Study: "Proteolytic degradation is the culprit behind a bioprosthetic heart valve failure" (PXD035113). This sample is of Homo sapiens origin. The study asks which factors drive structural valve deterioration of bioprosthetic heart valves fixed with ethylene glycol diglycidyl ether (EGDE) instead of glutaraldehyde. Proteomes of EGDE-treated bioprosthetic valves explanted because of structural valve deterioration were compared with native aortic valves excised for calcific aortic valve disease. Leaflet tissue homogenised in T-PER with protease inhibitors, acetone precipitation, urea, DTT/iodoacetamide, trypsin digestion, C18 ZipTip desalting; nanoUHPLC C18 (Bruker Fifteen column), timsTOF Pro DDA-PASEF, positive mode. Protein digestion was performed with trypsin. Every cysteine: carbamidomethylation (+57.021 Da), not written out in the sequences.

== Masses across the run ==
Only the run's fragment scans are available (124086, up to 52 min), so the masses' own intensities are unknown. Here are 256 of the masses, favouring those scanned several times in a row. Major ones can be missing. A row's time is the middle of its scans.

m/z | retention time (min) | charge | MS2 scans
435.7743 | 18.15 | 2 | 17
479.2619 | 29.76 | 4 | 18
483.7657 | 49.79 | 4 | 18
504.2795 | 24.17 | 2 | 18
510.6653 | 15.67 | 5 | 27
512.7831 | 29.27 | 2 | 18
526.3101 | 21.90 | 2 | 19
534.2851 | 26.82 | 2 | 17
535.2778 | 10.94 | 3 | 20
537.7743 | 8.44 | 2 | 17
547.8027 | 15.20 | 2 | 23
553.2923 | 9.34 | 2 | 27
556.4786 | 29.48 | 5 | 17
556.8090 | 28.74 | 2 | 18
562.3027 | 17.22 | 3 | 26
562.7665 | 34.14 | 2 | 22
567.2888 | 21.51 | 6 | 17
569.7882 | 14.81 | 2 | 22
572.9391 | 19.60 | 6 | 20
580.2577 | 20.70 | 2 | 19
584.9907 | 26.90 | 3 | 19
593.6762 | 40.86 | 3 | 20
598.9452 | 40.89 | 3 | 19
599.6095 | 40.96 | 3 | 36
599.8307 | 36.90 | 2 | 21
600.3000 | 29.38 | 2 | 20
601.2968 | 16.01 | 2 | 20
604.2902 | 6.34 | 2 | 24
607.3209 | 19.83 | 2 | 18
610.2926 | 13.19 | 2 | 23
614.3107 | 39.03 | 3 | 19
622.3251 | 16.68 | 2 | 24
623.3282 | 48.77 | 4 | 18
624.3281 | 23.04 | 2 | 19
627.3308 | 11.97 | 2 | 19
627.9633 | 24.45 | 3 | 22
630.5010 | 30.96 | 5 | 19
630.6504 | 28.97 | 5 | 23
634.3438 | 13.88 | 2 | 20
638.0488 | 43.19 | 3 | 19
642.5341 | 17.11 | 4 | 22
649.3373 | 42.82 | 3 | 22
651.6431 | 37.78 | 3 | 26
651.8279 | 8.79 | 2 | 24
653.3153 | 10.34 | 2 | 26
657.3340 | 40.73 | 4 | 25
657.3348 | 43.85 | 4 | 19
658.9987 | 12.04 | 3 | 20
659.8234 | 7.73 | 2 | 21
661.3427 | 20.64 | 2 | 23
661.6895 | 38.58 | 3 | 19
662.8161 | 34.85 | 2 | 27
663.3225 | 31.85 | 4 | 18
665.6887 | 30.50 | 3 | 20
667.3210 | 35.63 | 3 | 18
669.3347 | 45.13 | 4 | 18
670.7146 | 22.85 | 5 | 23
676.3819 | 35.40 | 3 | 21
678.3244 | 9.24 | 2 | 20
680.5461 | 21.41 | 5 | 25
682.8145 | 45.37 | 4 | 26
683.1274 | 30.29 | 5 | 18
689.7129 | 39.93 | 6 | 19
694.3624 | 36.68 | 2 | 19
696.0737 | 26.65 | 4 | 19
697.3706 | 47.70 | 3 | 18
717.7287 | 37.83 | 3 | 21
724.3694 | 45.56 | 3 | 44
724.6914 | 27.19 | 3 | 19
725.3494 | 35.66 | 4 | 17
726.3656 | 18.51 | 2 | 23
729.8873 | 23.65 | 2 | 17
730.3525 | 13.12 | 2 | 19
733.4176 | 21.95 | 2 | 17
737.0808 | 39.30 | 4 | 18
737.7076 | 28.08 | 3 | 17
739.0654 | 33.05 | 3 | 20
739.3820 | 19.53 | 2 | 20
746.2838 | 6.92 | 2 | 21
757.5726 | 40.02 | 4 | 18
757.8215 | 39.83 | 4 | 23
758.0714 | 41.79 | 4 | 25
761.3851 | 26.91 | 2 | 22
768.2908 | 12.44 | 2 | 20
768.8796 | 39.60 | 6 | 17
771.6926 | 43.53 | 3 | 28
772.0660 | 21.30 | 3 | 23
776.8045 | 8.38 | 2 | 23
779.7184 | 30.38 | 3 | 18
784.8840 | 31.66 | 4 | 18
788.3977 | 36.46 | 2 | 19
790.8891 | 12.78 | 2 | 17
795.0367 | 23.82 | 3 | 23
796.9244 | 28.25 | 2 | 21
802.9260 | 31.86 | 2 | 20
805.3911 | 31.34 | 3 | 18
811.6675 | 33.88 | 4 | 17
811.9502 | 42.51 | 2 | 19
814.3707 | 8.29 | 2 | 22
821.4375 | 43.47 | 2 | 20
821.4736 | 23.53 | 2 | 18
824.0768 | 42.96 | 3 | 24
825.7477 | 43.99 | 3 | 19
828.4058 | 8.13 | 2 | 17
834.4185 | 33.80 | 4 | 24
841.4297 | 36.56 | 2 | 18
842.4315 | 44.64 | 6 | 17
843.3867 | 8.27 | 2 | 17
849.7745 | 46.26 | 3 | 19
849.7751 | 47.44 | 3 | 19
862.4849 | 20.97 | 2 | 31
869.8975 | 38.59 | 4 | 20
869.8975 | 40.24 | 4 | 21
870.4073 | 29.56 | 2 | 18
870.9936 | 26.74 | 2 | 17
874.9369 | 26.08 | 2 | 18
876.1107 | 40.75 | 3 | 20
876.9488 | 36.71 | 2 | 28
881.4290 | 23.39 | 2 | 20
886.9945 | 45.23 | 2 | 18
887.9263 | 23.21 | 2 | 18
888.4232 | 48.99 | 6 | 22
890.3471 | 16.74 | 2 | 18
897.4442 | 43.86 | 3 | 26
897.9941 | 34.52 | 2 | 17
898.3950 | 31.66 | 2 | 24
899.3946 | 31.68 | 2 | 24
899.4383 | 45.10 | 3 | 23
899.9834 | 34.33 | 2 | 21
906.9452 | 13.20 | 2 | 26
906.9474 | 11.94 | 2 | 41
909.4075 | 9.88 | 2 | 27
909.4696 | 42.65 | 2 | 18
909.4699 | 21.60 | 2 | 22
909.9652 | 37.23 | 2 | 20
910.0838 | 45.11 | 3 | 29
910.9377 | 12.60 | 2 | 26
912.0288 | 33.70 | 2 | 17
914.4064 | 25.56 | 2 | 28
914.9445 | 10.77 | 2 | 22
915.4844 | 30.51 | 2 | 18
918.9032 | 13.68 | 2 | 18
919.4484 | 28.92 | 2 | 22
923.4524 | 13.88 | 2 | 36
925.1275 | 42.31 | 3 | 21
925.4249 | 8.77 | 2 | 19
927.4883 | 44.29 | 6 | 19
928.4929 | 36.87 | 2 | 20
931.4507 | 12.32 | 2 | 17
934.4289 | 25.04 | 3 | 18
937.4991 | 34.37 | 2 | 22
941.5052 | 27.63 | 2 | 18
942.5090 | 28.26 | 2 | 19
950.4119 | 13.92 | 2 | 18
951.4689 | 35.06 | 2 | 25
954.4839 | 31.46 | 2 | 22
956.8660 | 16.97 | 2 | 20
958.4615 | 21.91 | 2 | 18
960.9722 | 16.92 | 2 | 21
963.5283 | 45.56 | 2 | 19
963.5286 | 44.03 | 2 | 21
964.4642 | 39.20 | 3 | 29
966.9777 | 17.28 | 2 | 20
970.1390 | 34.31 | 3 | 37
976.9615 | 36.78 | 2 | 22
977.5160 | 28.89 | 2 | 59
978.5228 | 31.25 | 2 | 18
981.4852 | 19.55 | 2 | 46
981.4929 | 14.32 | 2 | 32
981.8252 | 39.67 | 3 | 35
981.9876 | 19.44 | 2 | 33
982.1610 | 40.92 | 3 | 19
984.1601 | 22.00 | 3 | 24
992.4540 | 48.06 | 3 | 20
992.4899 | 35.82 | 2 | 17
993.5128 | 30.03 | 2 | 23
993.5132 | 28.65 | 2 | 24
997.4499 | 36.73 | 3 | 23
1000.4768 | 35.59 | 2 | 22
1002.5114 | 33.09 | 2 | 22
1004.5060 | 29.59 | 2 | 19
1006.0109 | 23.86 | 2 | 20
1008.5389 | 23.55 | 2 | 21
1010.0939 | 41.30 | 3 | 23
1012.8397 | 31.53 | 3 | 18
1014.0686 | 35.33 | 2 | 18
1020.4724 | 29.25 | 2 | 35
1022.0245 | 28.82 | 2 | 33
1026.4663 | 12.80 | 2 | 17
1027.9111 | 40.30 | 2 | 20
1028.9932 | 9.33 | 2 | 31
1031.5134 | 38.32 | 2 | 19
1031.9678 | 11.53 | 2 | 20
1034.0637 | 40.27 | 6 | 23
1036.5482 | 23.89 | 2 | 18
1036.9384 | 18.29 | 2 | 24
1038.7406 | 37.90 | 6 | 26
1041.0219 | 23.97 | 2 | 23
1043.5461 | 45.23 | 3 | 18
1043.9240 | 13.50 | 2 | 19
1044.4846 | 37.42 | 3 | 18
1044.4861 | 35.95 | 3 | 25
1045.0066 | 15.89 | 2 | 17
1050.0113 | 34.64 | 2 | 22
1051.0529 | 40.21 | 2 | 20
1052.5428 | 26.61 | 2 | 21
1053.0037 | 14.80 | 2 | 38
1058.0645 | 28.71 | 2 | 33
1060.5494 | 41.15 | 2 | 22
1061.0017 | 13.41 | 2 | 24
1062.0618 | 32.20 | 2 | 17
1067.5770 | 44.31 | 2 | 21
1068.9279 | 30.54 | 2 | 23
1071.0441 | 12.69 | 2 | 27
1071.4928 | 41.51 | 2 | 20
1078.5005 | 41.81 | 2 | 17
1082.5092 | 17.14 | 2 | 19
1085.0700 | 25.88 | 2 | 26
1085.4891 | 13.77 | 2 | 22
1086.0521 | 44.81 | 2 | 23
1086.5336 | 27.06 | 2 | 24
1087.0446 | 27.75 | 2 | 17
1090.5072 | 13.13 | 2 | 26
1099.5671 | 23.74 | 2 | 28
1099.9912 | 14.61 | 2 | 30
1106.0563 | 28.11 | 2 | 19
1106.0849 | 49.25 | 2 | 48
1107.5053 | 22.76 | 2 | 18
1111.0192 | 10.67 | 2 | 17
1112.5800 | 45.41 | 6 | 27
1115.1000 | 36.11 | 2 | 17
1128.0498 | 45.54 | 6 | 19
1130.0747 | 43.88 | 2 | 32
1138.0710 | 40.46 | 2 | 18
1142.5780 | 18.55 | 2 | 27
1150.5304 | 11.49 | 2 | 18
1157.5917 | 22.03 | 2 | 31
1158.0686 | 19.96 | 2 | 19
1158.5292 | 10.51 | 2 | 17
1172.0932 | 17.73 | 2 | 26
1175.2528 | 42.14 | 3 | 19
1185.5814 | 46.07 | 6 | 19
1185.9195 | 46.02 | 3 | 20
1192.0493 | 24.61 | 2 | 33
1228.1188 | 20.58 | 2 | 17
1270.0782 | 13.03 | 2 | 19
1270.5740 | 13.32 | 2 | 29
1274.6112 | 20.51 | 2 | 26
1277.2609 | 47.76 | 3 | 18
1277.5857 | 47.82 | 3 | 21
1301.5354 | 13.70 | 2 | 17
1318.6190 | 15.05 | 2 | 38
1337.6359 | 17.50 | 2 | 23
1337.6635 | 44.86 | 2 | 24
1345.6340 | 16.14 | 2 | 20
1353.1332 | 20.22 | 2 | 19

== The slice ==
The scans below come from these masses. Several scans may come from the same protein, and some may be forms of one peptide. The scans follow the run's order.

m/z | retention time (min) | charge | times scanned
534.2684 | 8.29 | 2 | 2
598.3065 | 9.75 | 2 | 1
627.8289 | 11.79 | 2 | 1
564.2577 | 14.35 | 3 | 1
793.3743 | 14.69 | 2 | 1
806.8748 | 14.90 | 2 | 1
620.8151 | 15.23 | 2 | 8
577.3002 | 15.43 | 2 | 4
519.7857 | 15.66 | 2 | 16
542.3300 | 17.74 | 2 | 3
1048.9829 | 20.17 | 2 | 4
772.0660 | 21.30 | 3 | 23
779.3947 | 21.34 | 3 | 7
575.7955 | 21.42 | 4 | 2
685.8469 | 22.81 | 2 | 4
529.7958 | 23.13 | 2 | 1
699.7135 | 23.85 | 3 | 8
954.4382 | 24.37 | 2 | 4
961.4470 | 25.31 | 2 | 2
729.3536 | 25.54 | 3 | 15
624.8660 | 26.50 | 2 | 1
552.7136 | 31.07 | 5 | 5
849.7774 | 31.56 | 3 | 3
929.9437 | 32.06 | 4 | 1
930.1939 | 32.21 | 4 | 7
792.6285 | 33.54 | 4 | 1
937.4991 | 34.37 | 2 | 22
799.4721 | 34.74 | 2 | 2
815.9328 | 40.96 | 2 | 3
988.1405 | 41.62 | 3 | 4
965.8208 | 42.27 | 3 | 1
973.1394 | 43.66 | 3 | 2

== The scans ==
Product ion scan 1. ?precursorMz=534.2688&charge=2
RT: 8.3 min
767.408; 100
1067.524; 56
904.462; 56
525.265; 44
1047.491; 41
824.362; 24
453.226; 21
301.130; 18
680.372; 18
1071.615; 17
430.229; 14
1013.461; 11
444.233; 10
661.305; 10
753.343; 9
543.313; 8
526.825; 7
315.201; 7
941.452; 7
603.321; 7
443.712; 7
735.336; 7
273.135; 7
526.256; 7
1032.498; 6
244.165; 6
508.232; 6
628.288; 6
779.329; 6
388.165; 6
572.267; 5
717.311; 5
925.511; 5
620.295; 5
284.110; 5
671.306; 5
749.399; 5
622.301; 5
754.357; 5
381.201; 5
Leading candidate: YHSHIDAPK
Confidence: 0.99
Peak annotations:
ion	m/z
y2	244.165
y3	315.201
y4	430.229
y5	543.313
y6	680.372
y7	767.408
y8	904.462
b2	301.130
b3	388.165
b6	753.343
b7	824.362
y7-H2O	749.399
b5-H2O	620.295
a2	273.135
p-H2O^2+	525.265
p	1067.524

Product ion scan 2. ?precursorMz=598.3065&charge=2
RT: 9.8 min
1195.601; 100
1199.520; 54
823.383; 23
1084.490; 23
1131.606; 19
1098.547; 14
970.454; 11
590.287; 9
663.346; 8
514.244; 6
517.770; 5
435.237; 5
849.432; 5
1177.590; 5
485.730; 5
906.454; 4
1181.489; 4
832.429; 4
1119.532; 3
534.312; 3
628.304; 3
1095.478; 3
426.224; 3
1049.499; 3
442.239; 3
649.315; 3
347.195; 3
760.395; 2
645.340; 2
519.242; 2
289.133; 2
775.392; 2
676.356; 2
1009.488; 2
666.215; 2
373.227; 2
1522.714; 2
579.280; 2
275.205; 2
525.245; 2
Leading candidate: PKFM(+15.99)ETVAEK
Confidence: 0.99
Peak annotations:
ion	m/z
y3	347.195
y6	676.356
y7	823.383
y8	970.454
y8^2+	485.730
y9	1098.547
b3	373.227
b7	849.432
b9	1049.499
b9^2+	525.245
y8-CH4SO	906.454
p	1195.601

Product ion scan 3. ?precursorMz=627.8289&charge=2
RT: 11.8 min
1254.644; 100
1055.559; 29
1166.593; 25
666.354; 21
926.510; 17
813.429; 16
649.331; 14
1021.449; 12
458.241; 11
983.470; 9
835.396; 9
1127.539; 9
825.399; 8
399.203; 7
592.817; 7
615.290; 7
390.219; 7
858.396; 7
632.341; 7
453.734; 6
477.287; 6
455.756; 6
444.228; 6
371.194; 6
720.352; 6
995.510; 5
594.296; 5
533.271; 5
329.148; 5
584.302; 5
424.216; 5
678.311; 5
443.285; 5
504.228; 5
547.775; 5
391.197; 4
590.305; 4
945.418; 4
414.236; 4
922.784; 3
Leading candidate: AQEIFNKYNK
Confidence: 0.99
Peak annotations:
ion	m/z
y3	424.216
y5	666.354
y6	813.429
y7	926.510
y8	1055.559
b3	329.148
y5-NH3	649.331
y9-NH3	1166.593
p	1254.644
int(QEI)	371.194

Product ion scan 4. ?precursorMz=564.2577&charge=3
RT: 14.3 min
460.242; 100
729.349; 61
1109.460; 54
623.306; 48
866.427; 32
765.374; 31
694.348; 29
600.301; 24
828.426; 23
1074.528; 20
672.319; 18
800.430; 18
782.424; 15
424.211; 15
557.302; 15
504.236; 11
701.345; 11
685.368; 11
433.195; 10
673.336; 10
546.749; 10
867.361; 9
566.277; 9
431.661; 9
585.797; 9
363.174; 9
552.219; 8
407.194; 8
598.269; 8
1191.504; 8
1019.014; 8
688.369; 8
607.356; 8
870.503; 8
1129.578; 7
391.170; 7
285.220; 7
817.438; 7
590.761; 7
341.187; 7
Leading candidate: unknown

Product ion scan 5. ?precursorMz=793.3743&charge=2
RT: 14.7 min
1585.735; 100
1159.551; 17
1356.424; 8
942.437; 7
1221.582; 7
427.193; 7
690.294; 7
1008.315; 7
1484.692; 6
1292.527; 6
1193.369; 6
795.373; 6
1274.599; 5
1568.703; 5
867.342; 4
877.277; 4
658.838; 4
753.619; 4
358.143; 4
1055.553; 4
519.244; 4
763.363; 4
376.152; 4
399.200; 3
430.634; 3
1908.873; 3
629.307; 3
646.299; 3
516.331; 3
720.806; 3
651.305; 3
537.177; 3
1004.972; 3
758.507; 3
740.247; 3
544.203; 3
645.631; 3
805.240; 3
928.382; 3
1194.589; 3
Leading candidate: TPNNPSCNADLINR
Confidence: 0.60
Peak annotations:
ion	m/z
y10	1159.551
y13	1484.692
b4	427.193
b8-H2O	867.342
a4	399.200
p	1585.735

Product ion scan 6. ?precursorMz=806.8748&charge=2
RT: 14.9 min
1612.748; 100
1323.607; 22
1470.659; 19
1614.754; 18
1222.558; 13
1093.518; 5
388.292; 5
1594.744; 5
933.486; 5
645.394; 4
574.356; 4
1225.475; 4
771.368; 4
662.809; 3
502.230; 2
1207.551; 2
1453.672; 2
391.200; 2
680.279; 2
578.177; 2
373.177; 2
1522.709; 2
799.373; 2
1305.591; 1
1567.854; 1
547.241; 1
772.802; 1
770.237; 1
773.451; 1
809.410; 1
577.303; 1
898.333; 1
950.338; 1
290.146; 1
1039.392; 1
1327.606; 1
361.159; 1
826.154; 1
Leading candidate: unassigned

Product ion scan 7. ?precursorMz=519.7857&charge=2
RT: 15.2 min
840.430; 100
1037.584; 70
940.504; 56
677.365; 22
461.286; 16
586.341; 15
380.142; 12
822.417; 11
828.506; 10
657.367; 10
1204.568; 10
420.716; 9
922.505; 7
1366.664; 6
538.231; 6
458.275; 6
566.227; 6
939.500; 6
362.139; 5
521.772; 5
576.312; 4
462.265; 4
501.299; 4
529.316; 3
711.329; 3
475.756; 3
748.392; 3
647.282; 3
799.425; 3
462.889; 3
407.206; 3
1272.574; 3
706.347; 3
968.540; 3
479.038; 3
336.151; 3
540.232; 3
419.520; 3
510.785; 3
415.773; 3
Leading candidate: VVYTDWKK
Confidence: 0.99
Peak annotations:
ion	m/z
y3	461.286
y4	576.312
y5	677.365
y6	840.430
y6^2+	420.716
y7	939.500
y6-H2O	822.417
p-H2O^2+	510.785
int(YTDW)	566.227

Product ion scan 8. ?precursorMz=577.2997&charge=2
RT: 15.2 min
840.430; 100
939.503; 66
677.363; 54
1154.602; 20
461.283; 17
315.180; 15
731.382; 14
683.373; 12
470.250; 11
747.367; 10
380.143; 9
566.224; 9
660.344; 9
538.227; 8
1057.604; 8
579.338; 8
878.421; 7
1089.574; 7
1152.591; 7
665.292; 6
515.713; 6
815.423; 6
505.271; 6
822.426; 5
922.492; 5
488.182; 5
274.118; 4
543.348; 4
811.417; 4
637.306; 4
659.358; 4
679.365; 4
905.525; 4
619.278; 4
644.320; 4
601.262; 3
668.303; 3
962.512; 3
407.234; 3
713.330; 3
Against scan 7, this peptide measures about 115.03 Da heavier. Recurring here: that scan's y3, y5, y6 and y7.
Leading candidate: DVVYTDWKK
Confidence: 0.98
Peak annotations:
ion	m/z
y3	461.283
y5	677.363
y6	840.430
y7	939.503
y7^2+	470.250
y5-H2O	659.358
y5-NH3	660.344
y6-H2O	822.426
int(WK)	315.180
int(YTD)	380.143
int(YTDW)	566.224

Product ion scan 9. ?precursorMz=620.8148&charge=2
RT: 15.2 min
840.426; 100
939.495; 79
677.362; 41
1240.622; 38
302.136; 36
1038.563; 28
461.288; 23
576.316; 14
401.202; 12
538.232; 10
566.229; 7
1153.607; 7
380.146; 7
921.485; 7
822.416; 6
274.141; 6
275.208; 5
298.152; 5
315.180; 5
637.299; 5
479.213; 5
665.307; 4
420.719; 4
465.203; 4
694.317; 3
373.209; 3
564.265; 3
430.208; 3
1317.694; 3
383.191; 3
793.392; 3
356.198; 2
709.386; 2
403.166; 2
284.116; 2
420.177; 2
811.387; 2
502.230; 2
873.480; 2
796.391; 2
Compared with scan 8, this peptide measures about 87.03 Da heavier. Shared peaks include scan 8's y3, y5, y6 and y7.
Leading candidate: SDVVYTDWKK
Confidence: 0.99
Peak annotations:
ion	m/z
y2	275.208
y3	461.288
y4	576.316
y5	677.362
y6	840.426
y6^2+	420.719
y7	939.495
y8	1038.563
b3	302.136
b4	401.202
b5	564.265
b6	665.307
y6-H2O	822.416
y7-H2O	921.485
b4-H2O	383.191
a3	274.141
a4	373.209
p	1240.622
int(WK)	315.180
int(YTD)	380.146
int(DWK)	430.208
int(VYTD)	479.213
int(YTDW)	566.229

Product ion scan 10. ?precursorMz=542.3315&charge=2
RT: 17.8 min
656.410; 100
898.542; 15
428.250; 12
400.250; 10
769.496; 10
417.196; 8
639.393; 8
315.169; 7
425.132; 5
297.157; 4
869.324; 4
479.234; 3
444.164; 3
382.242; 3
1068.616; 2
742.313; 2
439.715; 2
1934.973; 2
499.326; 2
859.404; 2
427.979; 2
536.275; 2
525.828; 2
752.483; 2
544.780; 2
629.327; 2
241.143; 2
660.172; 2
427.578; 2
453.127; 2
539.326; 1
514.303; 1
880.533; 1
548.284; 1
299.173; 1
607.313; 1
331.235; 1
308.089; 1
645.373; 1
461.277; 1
Leading candidate: GKEIPLASLR
Confidence: 0.90
Peak annotations:
ion	m/z
y6	656.410
y7	769.496
y8	898.542
b3	315.169
b4	428.250
y6-NH3	639.393
y8-H2O	880.533
b3-H2O	297.157

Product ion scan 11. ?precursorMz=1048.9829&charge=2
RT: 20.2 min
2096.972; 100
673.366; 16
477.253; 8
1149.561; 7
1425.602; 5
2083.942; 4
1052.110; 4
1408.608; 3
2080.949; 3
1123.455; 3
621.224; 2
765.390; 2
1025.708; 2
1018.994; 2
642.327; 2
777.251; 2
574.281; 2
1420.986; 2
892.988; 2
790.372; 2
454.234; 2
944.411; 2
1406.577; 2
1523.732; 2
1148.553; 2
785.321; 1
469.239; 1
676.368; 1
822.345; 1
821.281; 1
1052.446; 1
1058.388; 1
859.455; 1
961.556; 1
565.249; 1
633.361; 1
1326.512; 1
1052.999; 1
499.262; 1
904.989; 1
Leading candidate: SQASSCSLQSSDSVPVGLCK
Confidence: 0.90
Peak annotations:
ion	m/z
y4	477.253
y6	673.366
y8	859.455
y11	1148.553
b6	621.224
b11	1123.455
b14-H2O	1406.577

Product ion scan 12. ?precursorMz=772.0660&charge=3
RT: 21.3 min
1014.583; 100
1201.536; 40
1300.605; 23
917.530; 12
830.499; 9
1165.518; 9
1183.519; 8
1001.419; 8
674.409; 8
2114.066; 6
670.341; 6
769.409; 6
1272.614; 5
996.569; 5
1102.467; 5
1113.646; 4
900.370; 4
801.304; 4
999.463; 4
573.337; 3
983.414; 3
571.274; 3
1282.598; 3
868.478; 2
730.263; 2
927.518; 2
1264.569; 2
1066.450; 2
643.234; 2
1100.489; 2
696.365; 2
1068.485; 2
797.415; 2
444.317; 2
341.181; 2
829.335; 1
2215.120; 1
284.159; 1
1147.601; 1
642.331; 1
Leading candidate: VTTVASHTSDSDVPSGVTEVVVK
Confidence: 0.99
Peak annotations:
ion	m/z
y4	444.317
y6	674.409
y8	830.499
y9	917.530
y10	1014.583
y11	1113.646
y21	2114.066
y22	2215.120
b7	696.365
b8	797.415
b10	999.463
b12	1201.536
b13	1300.605
y10-H2O	996.569
b3-H2O	284.159
b11-H2O	1068.485
b12-H2O	1183.519
b13-H2O	1282.598
a13	1272.614
int(VPSG)	341.181
int(PSGVTE)	571.274

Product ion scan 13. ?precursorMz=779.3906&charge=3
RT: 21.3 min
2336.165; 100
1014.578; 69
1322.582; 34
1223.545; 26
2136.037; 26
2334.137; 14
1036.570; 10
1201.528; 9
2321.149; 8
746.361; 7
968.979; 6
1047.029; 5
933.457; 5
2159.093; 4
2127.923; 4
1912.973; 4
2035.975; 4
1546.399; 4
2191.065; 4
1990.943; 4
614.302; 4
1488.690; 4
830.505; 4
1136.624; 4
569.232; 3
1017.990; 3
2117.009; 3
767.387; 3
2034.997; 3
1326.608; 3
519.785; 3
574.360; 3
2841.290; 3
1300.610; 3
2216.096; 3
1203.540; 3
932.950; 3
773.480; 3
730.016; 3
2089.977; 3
Leading candidate: VTTVASHTSDSDVPSGVTEVVVK plus a sodium ion in place of a proton (+21.982 Da), site not determined
Confidence: 0.40
Peak annotations:
ion	m/z
y7	773.480
y8	830.505
y10	1014.578
y18^2+	932.950
y20	2034.997
y20^2+	1017.990
y21	2136.037
b13	1322.582
p	2336.165
y18^2+ 13C	933.457

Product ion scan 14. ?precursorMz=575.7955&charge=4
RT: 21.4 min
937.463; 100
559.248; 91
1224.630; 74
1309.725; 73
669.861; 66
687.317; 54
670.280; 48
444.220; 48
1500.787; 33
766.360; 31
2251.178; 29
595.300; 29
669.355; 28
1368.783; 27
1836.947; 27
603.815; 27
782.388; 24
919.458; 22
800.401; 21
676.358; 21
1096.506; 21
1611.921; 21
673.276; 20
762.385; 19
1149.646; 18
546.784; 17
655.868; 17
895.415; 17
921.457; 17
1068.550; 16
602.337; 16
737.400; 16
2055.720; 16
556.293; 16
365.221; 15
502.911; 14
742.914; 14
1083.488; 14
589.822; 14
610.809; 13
Leading candidate: KLISVDTEHSNIYLQN(+0.98)GPDR
Confidence: 0.90
Peak annotations:
ion	m/z
y4	444.220
y5	559.248
y6	687.317
y7	800.401
b11	1224.630
b12^2+	669.355
b13	1500.787
y6-NH3	670.280
y7-H2O	782.388
b10-H2O^2+	546.784
b11-H2O^2+	603.815

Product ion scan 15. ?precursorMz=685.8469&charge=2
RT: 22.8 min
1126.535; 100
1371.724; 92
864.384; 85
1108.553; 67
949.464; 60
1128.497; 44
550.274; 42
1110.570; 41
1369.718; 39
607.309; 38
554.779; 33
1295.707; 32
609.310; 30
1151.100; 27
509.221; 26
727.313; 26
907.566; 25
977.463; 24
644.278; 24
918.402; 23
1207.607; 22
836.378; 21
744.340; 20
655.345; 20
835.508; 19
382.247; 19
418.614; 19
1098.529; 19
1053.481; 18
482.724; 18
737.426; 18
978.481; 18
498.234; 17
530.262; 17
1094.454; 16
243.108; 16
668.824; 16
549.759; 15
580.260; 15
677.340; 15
Leading candidate: YVGGQEHFAHLL
Confidence: 0.55
Peak annotations:
ion	m/z
y3	382.247
y10	1108.553
y10^2+	554.779
y11	1207.607
b8	918.402
p-NH3^2+	677.340

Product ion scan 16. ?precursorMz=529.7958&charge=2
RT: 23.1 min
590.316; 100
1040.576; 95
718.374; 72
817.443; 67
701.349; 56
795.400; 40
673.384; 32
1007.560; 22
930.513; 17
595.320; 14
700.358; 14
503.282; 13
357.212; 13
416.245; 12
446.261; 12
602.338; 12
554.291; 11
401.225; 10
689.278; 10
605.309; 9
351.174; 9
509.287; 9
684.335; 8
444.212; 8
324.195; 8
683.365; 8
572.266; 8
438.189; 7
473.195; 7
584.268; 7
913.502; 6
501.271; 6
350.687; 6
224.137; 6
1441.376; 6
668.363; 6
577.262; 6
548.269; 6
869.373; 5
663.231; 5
Leading candidate: QLVQSGAEVK
Confidence: 0.99
Peak annotations:
ion	m/z
y4	446.261
y5	503.282
y6	590.316
y7	718.374
y8	817.443
y3-H2O	357.212
y7-H2O	700.358
y7-NH3	701.349
y7-H2O^2+	350.687
y7-NH3^2+	351.174
y9-NH3	913.502
b2-H2O	224.137
b3-NH3	324.195
b6-H2O	595.320
b8-H2O	795.400

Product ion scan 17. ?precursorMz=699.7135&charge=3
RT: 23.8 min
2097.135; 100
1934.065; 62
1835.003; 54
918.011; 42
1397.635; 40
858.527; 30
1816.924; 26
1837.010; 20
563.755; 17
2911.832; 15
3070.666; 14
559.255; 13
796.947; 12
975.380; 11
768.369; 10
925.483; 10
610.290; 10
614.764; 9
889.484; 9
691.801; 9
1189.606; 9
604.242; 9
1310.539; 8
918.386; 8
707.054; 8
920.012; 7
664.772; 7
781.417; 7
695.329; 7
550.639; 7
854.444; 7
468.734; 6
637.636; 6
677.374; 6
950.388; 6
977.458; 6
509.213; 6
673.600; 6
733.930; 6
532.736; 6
Leading candidate: YVGGQEHFAHLLILRDTK
Confidence: 0.90
Peak annotations:
ion	m/z
y7	858.527
y13^2+	796.947
y15^2+	889.484
y16	1835.003
y16^2+	918.011
y17	1934.065
b10^2+	563.755
b16^2+	925.483
b14-NH3^2+	781.417

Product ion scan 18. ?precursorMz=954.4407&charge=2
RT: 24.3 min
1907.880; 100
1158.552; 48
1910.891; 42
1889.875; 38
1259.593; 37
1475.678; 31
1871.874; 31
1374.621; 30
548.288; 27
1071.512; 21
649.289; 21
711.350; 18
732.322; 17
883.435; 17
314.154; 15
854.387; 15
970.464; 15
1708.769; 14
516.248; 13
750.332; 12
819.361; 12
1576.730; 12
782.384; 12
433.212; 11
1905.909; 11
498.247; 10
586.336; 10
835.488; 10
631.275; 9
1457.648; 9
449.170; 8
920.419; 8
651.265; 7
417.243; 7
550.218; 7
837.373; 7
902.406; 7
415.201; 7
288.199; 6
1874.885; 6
Leading candidate: VTMTTDTSTSTAYMELR
Confidence: 0.99
Peak annotations:
ion	m/z
y2	288.199
y3	417.243
y4	548.288
y5	711.350
y6	782.384
y7	883.435
y8	970.464
y9	1071.512
y10	1158.552
y11	1259.593
y12	1374.621
y13	1475.678
y14	1576.730
y15^2+	854.387
b4	433.212
b6	649.289
b7	750.332
b8	837.373
y13-H2O	1457.648
b3-H2O	314.154
b4-H2O	415.201
b5-H2O	516.248
b6-H2O	631.275
b7-H2O	732.322
b8-H2O	819.361
b9-H2O	920.419
p	1907.880
int(MTTD)	449.170

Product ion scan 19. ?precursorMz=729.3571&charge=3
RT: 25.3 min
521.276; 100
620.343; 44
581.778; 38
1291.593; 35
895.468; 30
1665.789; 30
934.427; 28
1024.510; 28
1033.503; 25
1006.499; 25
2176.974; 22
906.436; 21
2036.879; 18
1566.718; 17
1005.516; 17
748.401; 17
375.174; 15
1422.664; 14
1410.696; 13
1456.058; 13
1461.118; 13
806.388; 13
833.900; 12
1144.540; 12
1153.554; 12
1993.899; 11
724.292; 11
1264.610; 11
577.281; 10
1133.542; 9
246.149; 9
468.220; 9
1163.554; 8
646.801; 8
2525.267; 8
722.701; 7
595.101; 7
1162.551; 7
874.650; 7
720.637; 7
Leading candidate: SSNNPHSPIVEEFQVPYNK
Confidence: 0.99
Peak annotations:
ion	m/z
y4	521.276
y5	620.343
y6	748.401
y7	895.468
y8	1024.510
y9	1153.554
y9^2+	577.281
y17^2+	1006.499
b10	1033.503
b11	1162.551
b11^2+	581.778
b12	1291.593
b14	1566.718
b15	1665.789
b11-H2O	1144.540
a10	1005.516
b11 13C	1163.554

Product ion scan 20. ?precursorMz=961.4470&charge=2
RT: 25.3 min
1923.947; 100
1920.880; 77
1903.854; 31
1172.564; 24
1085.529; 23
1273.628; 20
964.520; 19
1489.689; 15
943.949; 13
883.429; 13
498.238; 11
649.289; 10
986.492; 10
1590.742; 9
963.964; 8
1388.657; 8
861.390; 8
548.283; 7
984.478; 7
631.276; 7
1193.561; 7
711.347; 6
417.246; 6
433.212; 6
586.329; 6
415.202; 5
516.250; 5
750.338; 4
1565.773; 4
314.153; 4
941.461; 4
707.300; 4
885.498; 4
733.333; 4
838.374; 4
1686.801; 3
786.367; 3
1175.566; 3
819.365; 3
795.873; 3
Leading candidate: unassigned

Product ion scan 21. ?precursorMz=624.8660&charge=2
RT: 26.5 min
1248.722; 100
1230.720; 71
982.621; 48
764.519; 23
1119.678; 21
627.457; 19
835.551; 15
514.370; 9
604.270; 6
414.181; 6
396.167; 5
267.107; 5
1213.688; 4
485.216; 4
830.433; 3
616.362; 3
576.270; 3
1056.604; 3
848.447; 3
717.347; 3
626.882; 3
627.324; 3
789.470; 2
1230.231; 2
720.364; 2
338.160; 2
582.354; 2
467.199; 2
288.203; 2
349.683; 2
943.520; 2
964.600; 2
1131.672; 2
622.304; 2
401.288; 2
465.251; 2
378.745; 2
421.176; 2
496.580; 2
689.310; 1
Leading candidate: EHFAHLLILR
Confidence: 0.99
Peak annotations:
ion	m/z
y2	288.203
y3	401.288
y4	514.370
y5	627.457
y6	764.519
y7	835.551
y8	982.621
y9	1119.678
b2	267.107
b3	414.181
b4	485.216
b7	848.447
b3-H2O	396.167
b4-H2O	467.199
b5-H2O	604.270
b6-H2O	717.347
b7-H2O	830.433
b8-H2O	943.520
b9-H2O	1056.604
p	1248.722

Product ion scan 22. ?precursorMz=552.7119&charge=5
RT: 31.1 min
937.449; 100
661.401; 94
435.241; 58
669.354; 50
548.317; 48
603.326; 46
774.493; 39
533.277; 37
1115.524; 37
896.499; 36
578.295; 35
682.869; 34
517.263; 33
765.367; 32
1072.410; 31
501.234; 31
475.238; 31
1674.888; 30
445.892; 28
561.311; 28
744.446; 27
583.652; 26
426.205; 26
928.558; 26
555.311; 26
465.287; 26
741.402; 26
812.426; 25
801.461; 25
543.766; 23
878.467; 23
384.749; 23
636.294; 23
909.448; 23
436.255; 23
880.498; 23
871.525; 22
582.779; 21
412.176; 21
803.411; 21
Leading candidate: IYHSHIDAPKDIASGLIGPLIICKK
Confidence: 0.90
Peak annotations:
ion	m/z
y3	435.241
y4	548.317
y5	661.401
y6	774.493
y8	928.558
b8	937.449
b15^2+	803.411
a8	909.448
int(HSHI)	475.238

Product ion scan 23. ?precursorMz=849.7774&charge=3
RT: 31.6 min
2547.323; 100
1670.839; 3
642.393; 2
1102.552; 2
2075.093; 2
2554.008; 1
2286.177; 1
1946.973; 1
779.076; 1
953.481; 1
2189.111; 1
Leading candidate: VLMEKEFPGFLENQKDPLAVDK
Confidence: 0.60
Peak annotations:
ion	m/z
y6	642.393
y17	1946.973
y18	2075.093
y19^2+	1102.552
b16^2+	953.481
b20	2286.177
p	2547.323

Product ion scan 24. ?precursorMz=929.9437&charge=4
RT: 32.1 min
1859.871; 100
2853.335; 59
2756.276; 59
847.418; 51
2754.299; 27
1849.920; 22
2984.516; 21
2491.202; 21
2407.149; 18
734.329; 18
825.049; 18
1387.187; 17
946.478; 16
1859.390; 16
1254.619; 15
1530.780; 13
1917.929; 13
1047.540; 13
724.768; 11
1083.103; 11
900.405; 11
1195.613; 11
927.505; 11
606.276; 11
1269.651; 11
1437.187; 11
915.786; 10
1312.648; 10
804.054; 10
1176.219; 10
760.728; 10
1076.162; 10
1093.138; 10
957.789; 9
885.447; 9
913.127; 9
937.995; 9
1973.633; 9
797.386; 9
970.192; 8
Leading candidate: unknown

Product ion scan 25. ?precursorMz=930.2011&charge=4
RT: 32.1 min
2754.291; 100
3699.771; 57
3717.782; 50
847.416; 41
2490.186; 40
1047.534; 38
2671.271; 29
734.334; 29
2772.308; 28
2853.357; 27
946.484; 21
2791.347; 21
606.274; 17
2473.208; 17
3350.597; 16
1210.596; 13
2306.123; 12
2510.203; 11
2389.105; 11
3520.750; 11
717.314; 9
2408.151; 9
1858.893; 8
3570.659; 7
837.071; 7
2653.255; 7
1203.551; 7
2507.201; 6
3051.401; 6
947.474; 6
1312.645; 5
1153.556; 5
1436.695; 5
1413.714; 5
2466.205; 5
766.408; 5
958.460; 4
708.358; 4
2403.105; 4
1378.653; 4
Leading candidate: TPGIWLLHCHVTDHIHAGMETTYTVLQNEDTK
Confidence: 0.90
Peak annotations:
ion	m/z
y5	606.274
y6	734.334
y7	847.416
y8	946.484
y9	1047.534
y10	1210.596
b20	2306.123
b20^2+	1153.556
b23	2671.271
b24	2772.308
y6-NH3	717.314
b22-H2O	2490.186
b23-H2O	2653.255
b24-H2O	2754.291
b25-H2O	2853.357
p	3717.782

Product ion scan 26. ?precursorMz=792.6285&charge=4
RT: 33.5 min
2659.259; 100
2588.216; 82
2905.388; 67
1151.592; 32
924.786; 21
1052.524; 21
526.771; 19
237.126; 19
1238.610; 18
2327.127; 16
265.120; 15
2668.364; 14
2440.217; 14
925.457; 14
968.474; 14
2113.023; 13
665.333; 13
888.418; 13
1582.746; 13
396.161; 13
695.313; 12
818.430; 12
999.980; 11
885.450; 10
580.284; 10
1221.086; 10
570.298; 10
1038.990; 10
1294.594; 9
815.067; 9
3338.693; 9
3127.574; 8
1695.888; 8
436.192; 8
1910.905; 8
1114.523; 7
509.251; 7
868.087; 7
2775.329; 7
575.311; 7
Leading candidate: TYMLAFDVNDEKNW(+31.99)GLSVYADKPETTK
Confidence: 0.35
Peak annotations:
ion	m/z
y5	575.311
y7	818.430
y9	1052.524
y9^2+	526.771
y10	1151.592
y11	1238.610
y18	2113.023
y21^2+	1221.086
y22	2588.216
y22^2+	1294.594
y23	2659.259
y24^3+	924.786
y25^3+	968.474
b2	265.120
b3	396.161
b4	509.251
b5	580.284
a2	237.126

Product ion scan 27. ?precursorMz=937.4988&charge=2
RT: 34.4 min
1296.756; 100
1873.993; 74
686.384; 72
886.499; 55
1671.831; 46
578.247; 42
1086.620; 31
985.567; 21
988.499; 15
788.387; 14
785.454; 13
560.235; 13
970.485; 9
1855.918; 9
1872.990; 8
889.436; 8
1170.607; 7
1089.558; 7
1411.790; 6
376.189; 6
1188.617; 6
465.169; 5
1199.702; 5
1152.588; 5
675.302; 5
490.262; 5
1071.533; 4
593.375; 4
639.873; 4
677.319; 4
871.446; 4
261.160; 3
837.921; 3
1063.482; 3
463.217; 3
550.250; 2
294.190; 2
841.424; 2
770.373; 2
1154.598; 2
Leading candidate: LFDSDPITVTVPVEVSR
Confidence: 0.99
Peak annotations:
ion	m/z
y4	490.262
y6	686.384
y7	785.454
y8	886.499
y9	985.567
y10	1086.620
y11	1199.702
y12	1296.756
y13	1411.790
b2	261.160
b3	376.189
b4	463.217
b5	578.247
b6	675.302
b7	788.387
b8	889.436
b9	988.499
b10	1089.558
b11	1188.617
y12-H2O^2+	639.873
b5-H2O	560.235
b7-H2O	770.373
b9-H2O	970.485
b10-H2O	1071.533
b11-H2O	1170.607
a5	550.250
p	1873.993

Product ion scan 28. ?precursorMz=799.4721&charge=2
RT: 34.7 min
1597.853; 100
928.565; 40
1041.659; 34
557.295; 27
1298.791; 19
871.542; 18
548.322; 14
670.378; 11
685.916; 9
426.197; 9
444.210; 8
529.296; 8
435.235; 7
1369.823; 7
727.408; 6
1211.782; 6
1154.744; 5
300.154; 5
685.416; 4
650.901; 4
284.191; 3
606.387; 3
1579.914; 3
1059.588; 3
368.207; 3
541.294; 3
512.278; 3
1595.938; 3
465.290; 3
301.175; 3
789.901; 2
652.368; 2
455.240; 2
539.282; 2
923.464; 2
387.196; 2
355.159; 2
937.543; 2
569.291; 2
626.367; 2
Against scan 22, this peptide measures about 1161.59 Da lighter. Shared peaks include scan 22's y3, y4 and y8.
Leading candidate: DIASGLIGPLIICKK
Confidence: 0.99
Peak annotations:
ion	m/z
y3	435.235
y4	548.322
y7	871.542
y8	928.565
y9	1041.659
y10	1154.744
y11^2+	606.387
y12	1298.791
y13	1369.823
y13^2+	685.416
b3	300.154
b5	444.210
b6	557.295
b7	670.378
b8	727.408
b10	937.543
b5-H2O	426.197
b6-H2O	539.282
b7-H2O	652.368
a6	529.296

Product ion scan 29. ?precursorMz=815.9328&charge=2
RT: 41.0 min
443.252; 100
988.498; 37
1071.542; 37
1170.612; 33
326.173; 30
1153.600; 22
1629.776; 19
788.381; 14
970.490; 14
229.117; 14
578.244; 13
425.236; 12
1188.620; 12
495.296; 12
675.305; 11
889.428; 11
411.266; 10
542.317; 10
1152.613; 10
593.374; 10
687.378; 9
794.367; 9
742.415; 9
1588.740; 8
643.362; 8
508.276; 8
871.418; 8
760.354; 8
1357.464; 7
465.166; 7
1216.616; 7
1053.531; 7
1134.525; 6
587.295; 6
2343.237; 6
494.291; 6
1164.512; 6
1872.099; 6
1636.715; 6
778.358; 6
Compared with scan 27, this peptide measures about 243.13 Da lighter. The peaks in common include that scan's b5, b7, b8, b9 and b11. Moved by the same mass: that scan's y6 to 443.252 (y4 here), y7 to 542.317 (y5 here), y8 to 643.362 (y6 here).
Leading candidate: LFDSDPITVTVPVEV
Confidence: 0.99
Peak annotations:
ion	m/z
y4	443.252
y5	542.317
y6	643.362
b5	578.244
b7	788.381
b8	889.428
b9	988.498
b11	1188.620
y2-H2O	229.117
y4-H2O	425.236
b8-H2O	871.418
b9-H2O	970.490
b10-H2O	1071.542
b11-H2O	1170.612
int(DPI)	326.173

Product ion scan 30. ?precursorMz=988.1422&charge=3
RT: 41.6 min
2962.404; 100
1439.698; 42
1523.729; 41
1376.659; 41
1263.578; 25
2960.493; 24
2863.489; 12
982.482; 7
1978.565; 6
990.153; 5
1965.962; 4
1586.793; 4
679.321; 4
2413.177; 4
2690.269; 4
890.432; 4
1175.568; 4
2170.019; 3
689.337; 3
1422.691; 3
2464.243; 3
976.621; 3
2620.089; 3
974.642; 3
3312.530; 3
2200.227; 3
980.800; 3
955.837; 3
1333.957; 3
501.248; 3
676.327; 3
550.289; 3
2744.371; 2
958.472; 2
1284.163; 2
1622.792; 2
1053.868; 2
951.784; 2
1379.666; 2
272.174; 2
Leading candidate: HRGVYSSDVFDIFPGTYQTLEMFPR
Confidence: 0.90
Peak annotations:
ion	m/z
y2	272.174
y4	550.289
y5	679.321
y12	1439.698
y13	1586.793
y20^2+	1175.568
y23^3+	890.432
b9^2+	501.248
b11	1263.578
b12	1376.659
b13	1523.729
b21	2413.177
y12-NH3	1422.691
p-NH3^3+	982.482

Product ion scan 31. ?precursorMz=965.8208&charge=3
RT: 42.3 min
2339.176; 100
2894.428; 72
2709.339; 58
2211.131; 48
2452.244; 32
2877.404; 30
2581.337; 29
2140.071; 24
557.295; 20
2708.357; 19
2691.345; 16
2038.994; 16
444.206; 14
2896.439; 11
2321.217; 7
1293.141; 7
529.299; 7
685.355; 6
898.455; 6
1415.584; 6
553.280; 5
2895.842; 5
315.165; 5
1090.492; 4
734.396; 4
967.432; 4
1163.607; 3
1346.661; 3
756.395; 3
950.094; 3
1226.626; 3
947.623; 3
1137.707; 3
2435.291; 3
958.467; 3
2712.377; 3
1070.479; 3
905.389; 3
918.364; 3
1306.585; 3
Leading candidate: SVQEIQATFFYFTPNKTEDTIFLR
Confidence: 0.90
Peak annotations:
ion	m/z
y16	2038.994
y17	2140.071
y18	2211.131
y19	2339.176
y20	2452.244
y20^2+	1226.626
y21	2581.337
y22	2709.339
b3	315.165
b4	444.206
b5	557.295
b6	685.355
b7	756.395
y22-H2O	2691.345
y22-NH3^2+	1346.661
a5	529.299

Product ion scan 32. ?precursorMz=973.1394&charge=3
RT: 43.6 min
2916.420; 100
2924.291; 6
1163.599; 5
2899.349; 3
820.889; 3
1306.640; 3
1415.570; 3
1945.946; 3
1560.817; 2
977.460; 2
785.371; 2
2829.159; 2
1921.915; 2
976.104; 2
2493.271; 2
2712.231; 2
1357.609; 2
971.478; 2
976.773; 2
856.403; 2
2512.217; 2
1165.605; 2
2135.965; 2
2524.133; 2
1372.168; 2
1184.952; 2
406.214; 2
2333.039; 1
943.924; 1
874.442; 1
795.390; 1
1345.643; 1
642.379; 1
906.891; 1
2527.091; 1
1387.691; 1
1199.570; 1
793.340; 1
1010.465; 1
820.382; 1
Leading candidate: HQN(+0.98)TFLHDSFQNVAAVCDLLSIVCK
Confidence: 0.20
Could also be: HQNTFLHDSFQN(+0.98)VAAVCDLLSIVCK 0.20; HQNTFLHDSFQ(+0.98)NVAAVCDLLSIVCK 0.10; HQ(+0.98)NTFLHDSFQNVAAVCDLLSIVCK 0.10
These differ only in where the modification sits.
Peak annotations (first sequence):
ion	m/z
y3	406.214
b13^2+	785.371
b14^2+	820.889
b15^2+	856.403
b22	2512.217
b17-NH3^2+	977.460

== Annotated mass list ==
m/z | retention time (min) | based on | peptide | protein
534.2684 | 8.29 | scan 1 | YHSHIDAPK | CP (or a close relative)
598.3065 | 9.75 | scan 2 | PKFM(+15.99)ETVAEK | CLU
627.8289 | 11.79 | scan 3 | AQEIFNKYNK | CACNA2D1
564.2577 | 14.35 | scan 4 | unknown | -
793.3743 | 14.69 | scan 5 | TPNNPSCNADLINR (uncertain) | CACNA2D1, if the peptide is right
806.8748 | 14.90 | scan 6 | unknown | -
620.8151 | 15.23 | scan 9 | SDVVYTDWKK | ORM1
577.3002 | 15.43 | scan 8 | DVVYTDWKK | ORM1
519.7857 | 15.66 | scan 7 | VVYTDWKK | ORM1
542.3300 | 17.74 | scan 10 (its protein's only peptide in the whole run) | GKEIPLASLR | COL8A1 (rests on one peptide)
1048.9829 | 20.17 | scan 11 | SQASSCSLQSSDSVPVGLCK | FETUB
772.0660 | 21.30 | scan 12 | VTTVASHTSDSDVPSGVTEVVVK | CLU
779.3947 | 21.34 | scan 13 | VTTVASHTSDSDVPSGVTEVVVK with a sodium ion in place of a proton (+21.982 Da); the site is not settled (only a guess) | CLU, if the peptide is right
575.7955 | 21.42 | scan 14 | KLISVDTEHSNIYLQN(+0.98)GPDR | CP
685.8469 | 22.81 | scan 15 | YVGGQEHFAHLL (uncertain) | ORM1, if the peptide is right
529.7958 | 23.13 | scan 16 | QLVQSGAEVK | IGHV1-18 (or a close relative)
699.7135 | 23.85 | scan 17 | YVGGQEHFAHLLILRDTK | ORM1
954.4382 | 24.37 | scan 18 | VTMTTDTSTSTAYMELR | IGHV1-18
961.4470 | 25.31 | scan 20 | unknown | -
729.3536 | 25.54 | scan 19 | SSNNPHSPIVEEFQVPYNK | C1S
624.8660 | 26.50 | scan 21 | EHFAHLLILR | ORM1
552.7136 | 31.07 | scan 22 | IYHSHIDAPKDIASGLIGPLIICKK | CP
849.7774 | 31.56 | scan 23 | VLMEKEFPGFLENQKDPLAVDK (uncertain) | S100A10, if the peptide is right
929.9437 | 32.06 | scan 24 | unknown | -
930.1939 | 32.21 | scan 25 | TPGIWLLHCHVTDHIHAGMETTYTVLQNEDTK | CP
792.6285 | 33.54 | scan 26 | TYMLAFDVNDEKNW(+31.99)GLSVYADKPETTK (only a guess) | ORM1, if the peptide is right
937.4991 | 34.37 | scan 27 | LFDSDPITVTVPVEVSR | CLU
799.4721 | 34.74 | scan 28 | DIASGLIGPLIICKK | CP
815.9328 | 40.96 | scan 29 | LFDSDPITVTVPVEV | CLU
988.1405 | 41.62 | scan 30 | HRGVYSSDVFDIFPGTYQTLEMFPR | CP
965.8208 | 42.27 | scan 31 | SVQEIQATFFYFTPNKTEDTIFLR | ORM1 (or a close relative)
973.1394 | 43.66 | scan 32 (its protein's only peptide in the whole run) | HQN(+0.98)TFLHDSFQNVAAVCDLLSIVCK (only a guess) | RNASE6, if the peptide is right (rests on one peptide)

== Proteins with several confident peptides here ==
- Scans 1, 14, 22, 25, 28 and 30: 6 peptides of Ceruloplasmin (CP, P00450). These scans cover residues 43-62, 178-202 and 1007-1063 of its 1065 residues. 1 of the peptides could also come from a close relative.
- Scans 2, 12, 27 and 29: 4 peptides of Clusterin (CLU, P10909). These scans cover residues 386-425 and 428-437 of its 449 residues. Scan 13 may belong here too.
- Scans 7, 8, 9, 17, 21 and 31: 6 peptides of Alpha-1-acid glycoprotein 1 (ORM1, P02763). These scans cover residues 58-81, 109-126 and 171-180 of its 201 residues. 1 of the peptides could also come from a close relative. Scans 15 and 26 may belong here too.
- Scans 16 and 18: 2 peptides of Immunoglobulin heavy variable 1-18 (IGHV1-18, A0A0C4DH31). These scans cover residues 22-31 and 87-103 of its 117 residues. 1 of the peptides could also come from a close relative.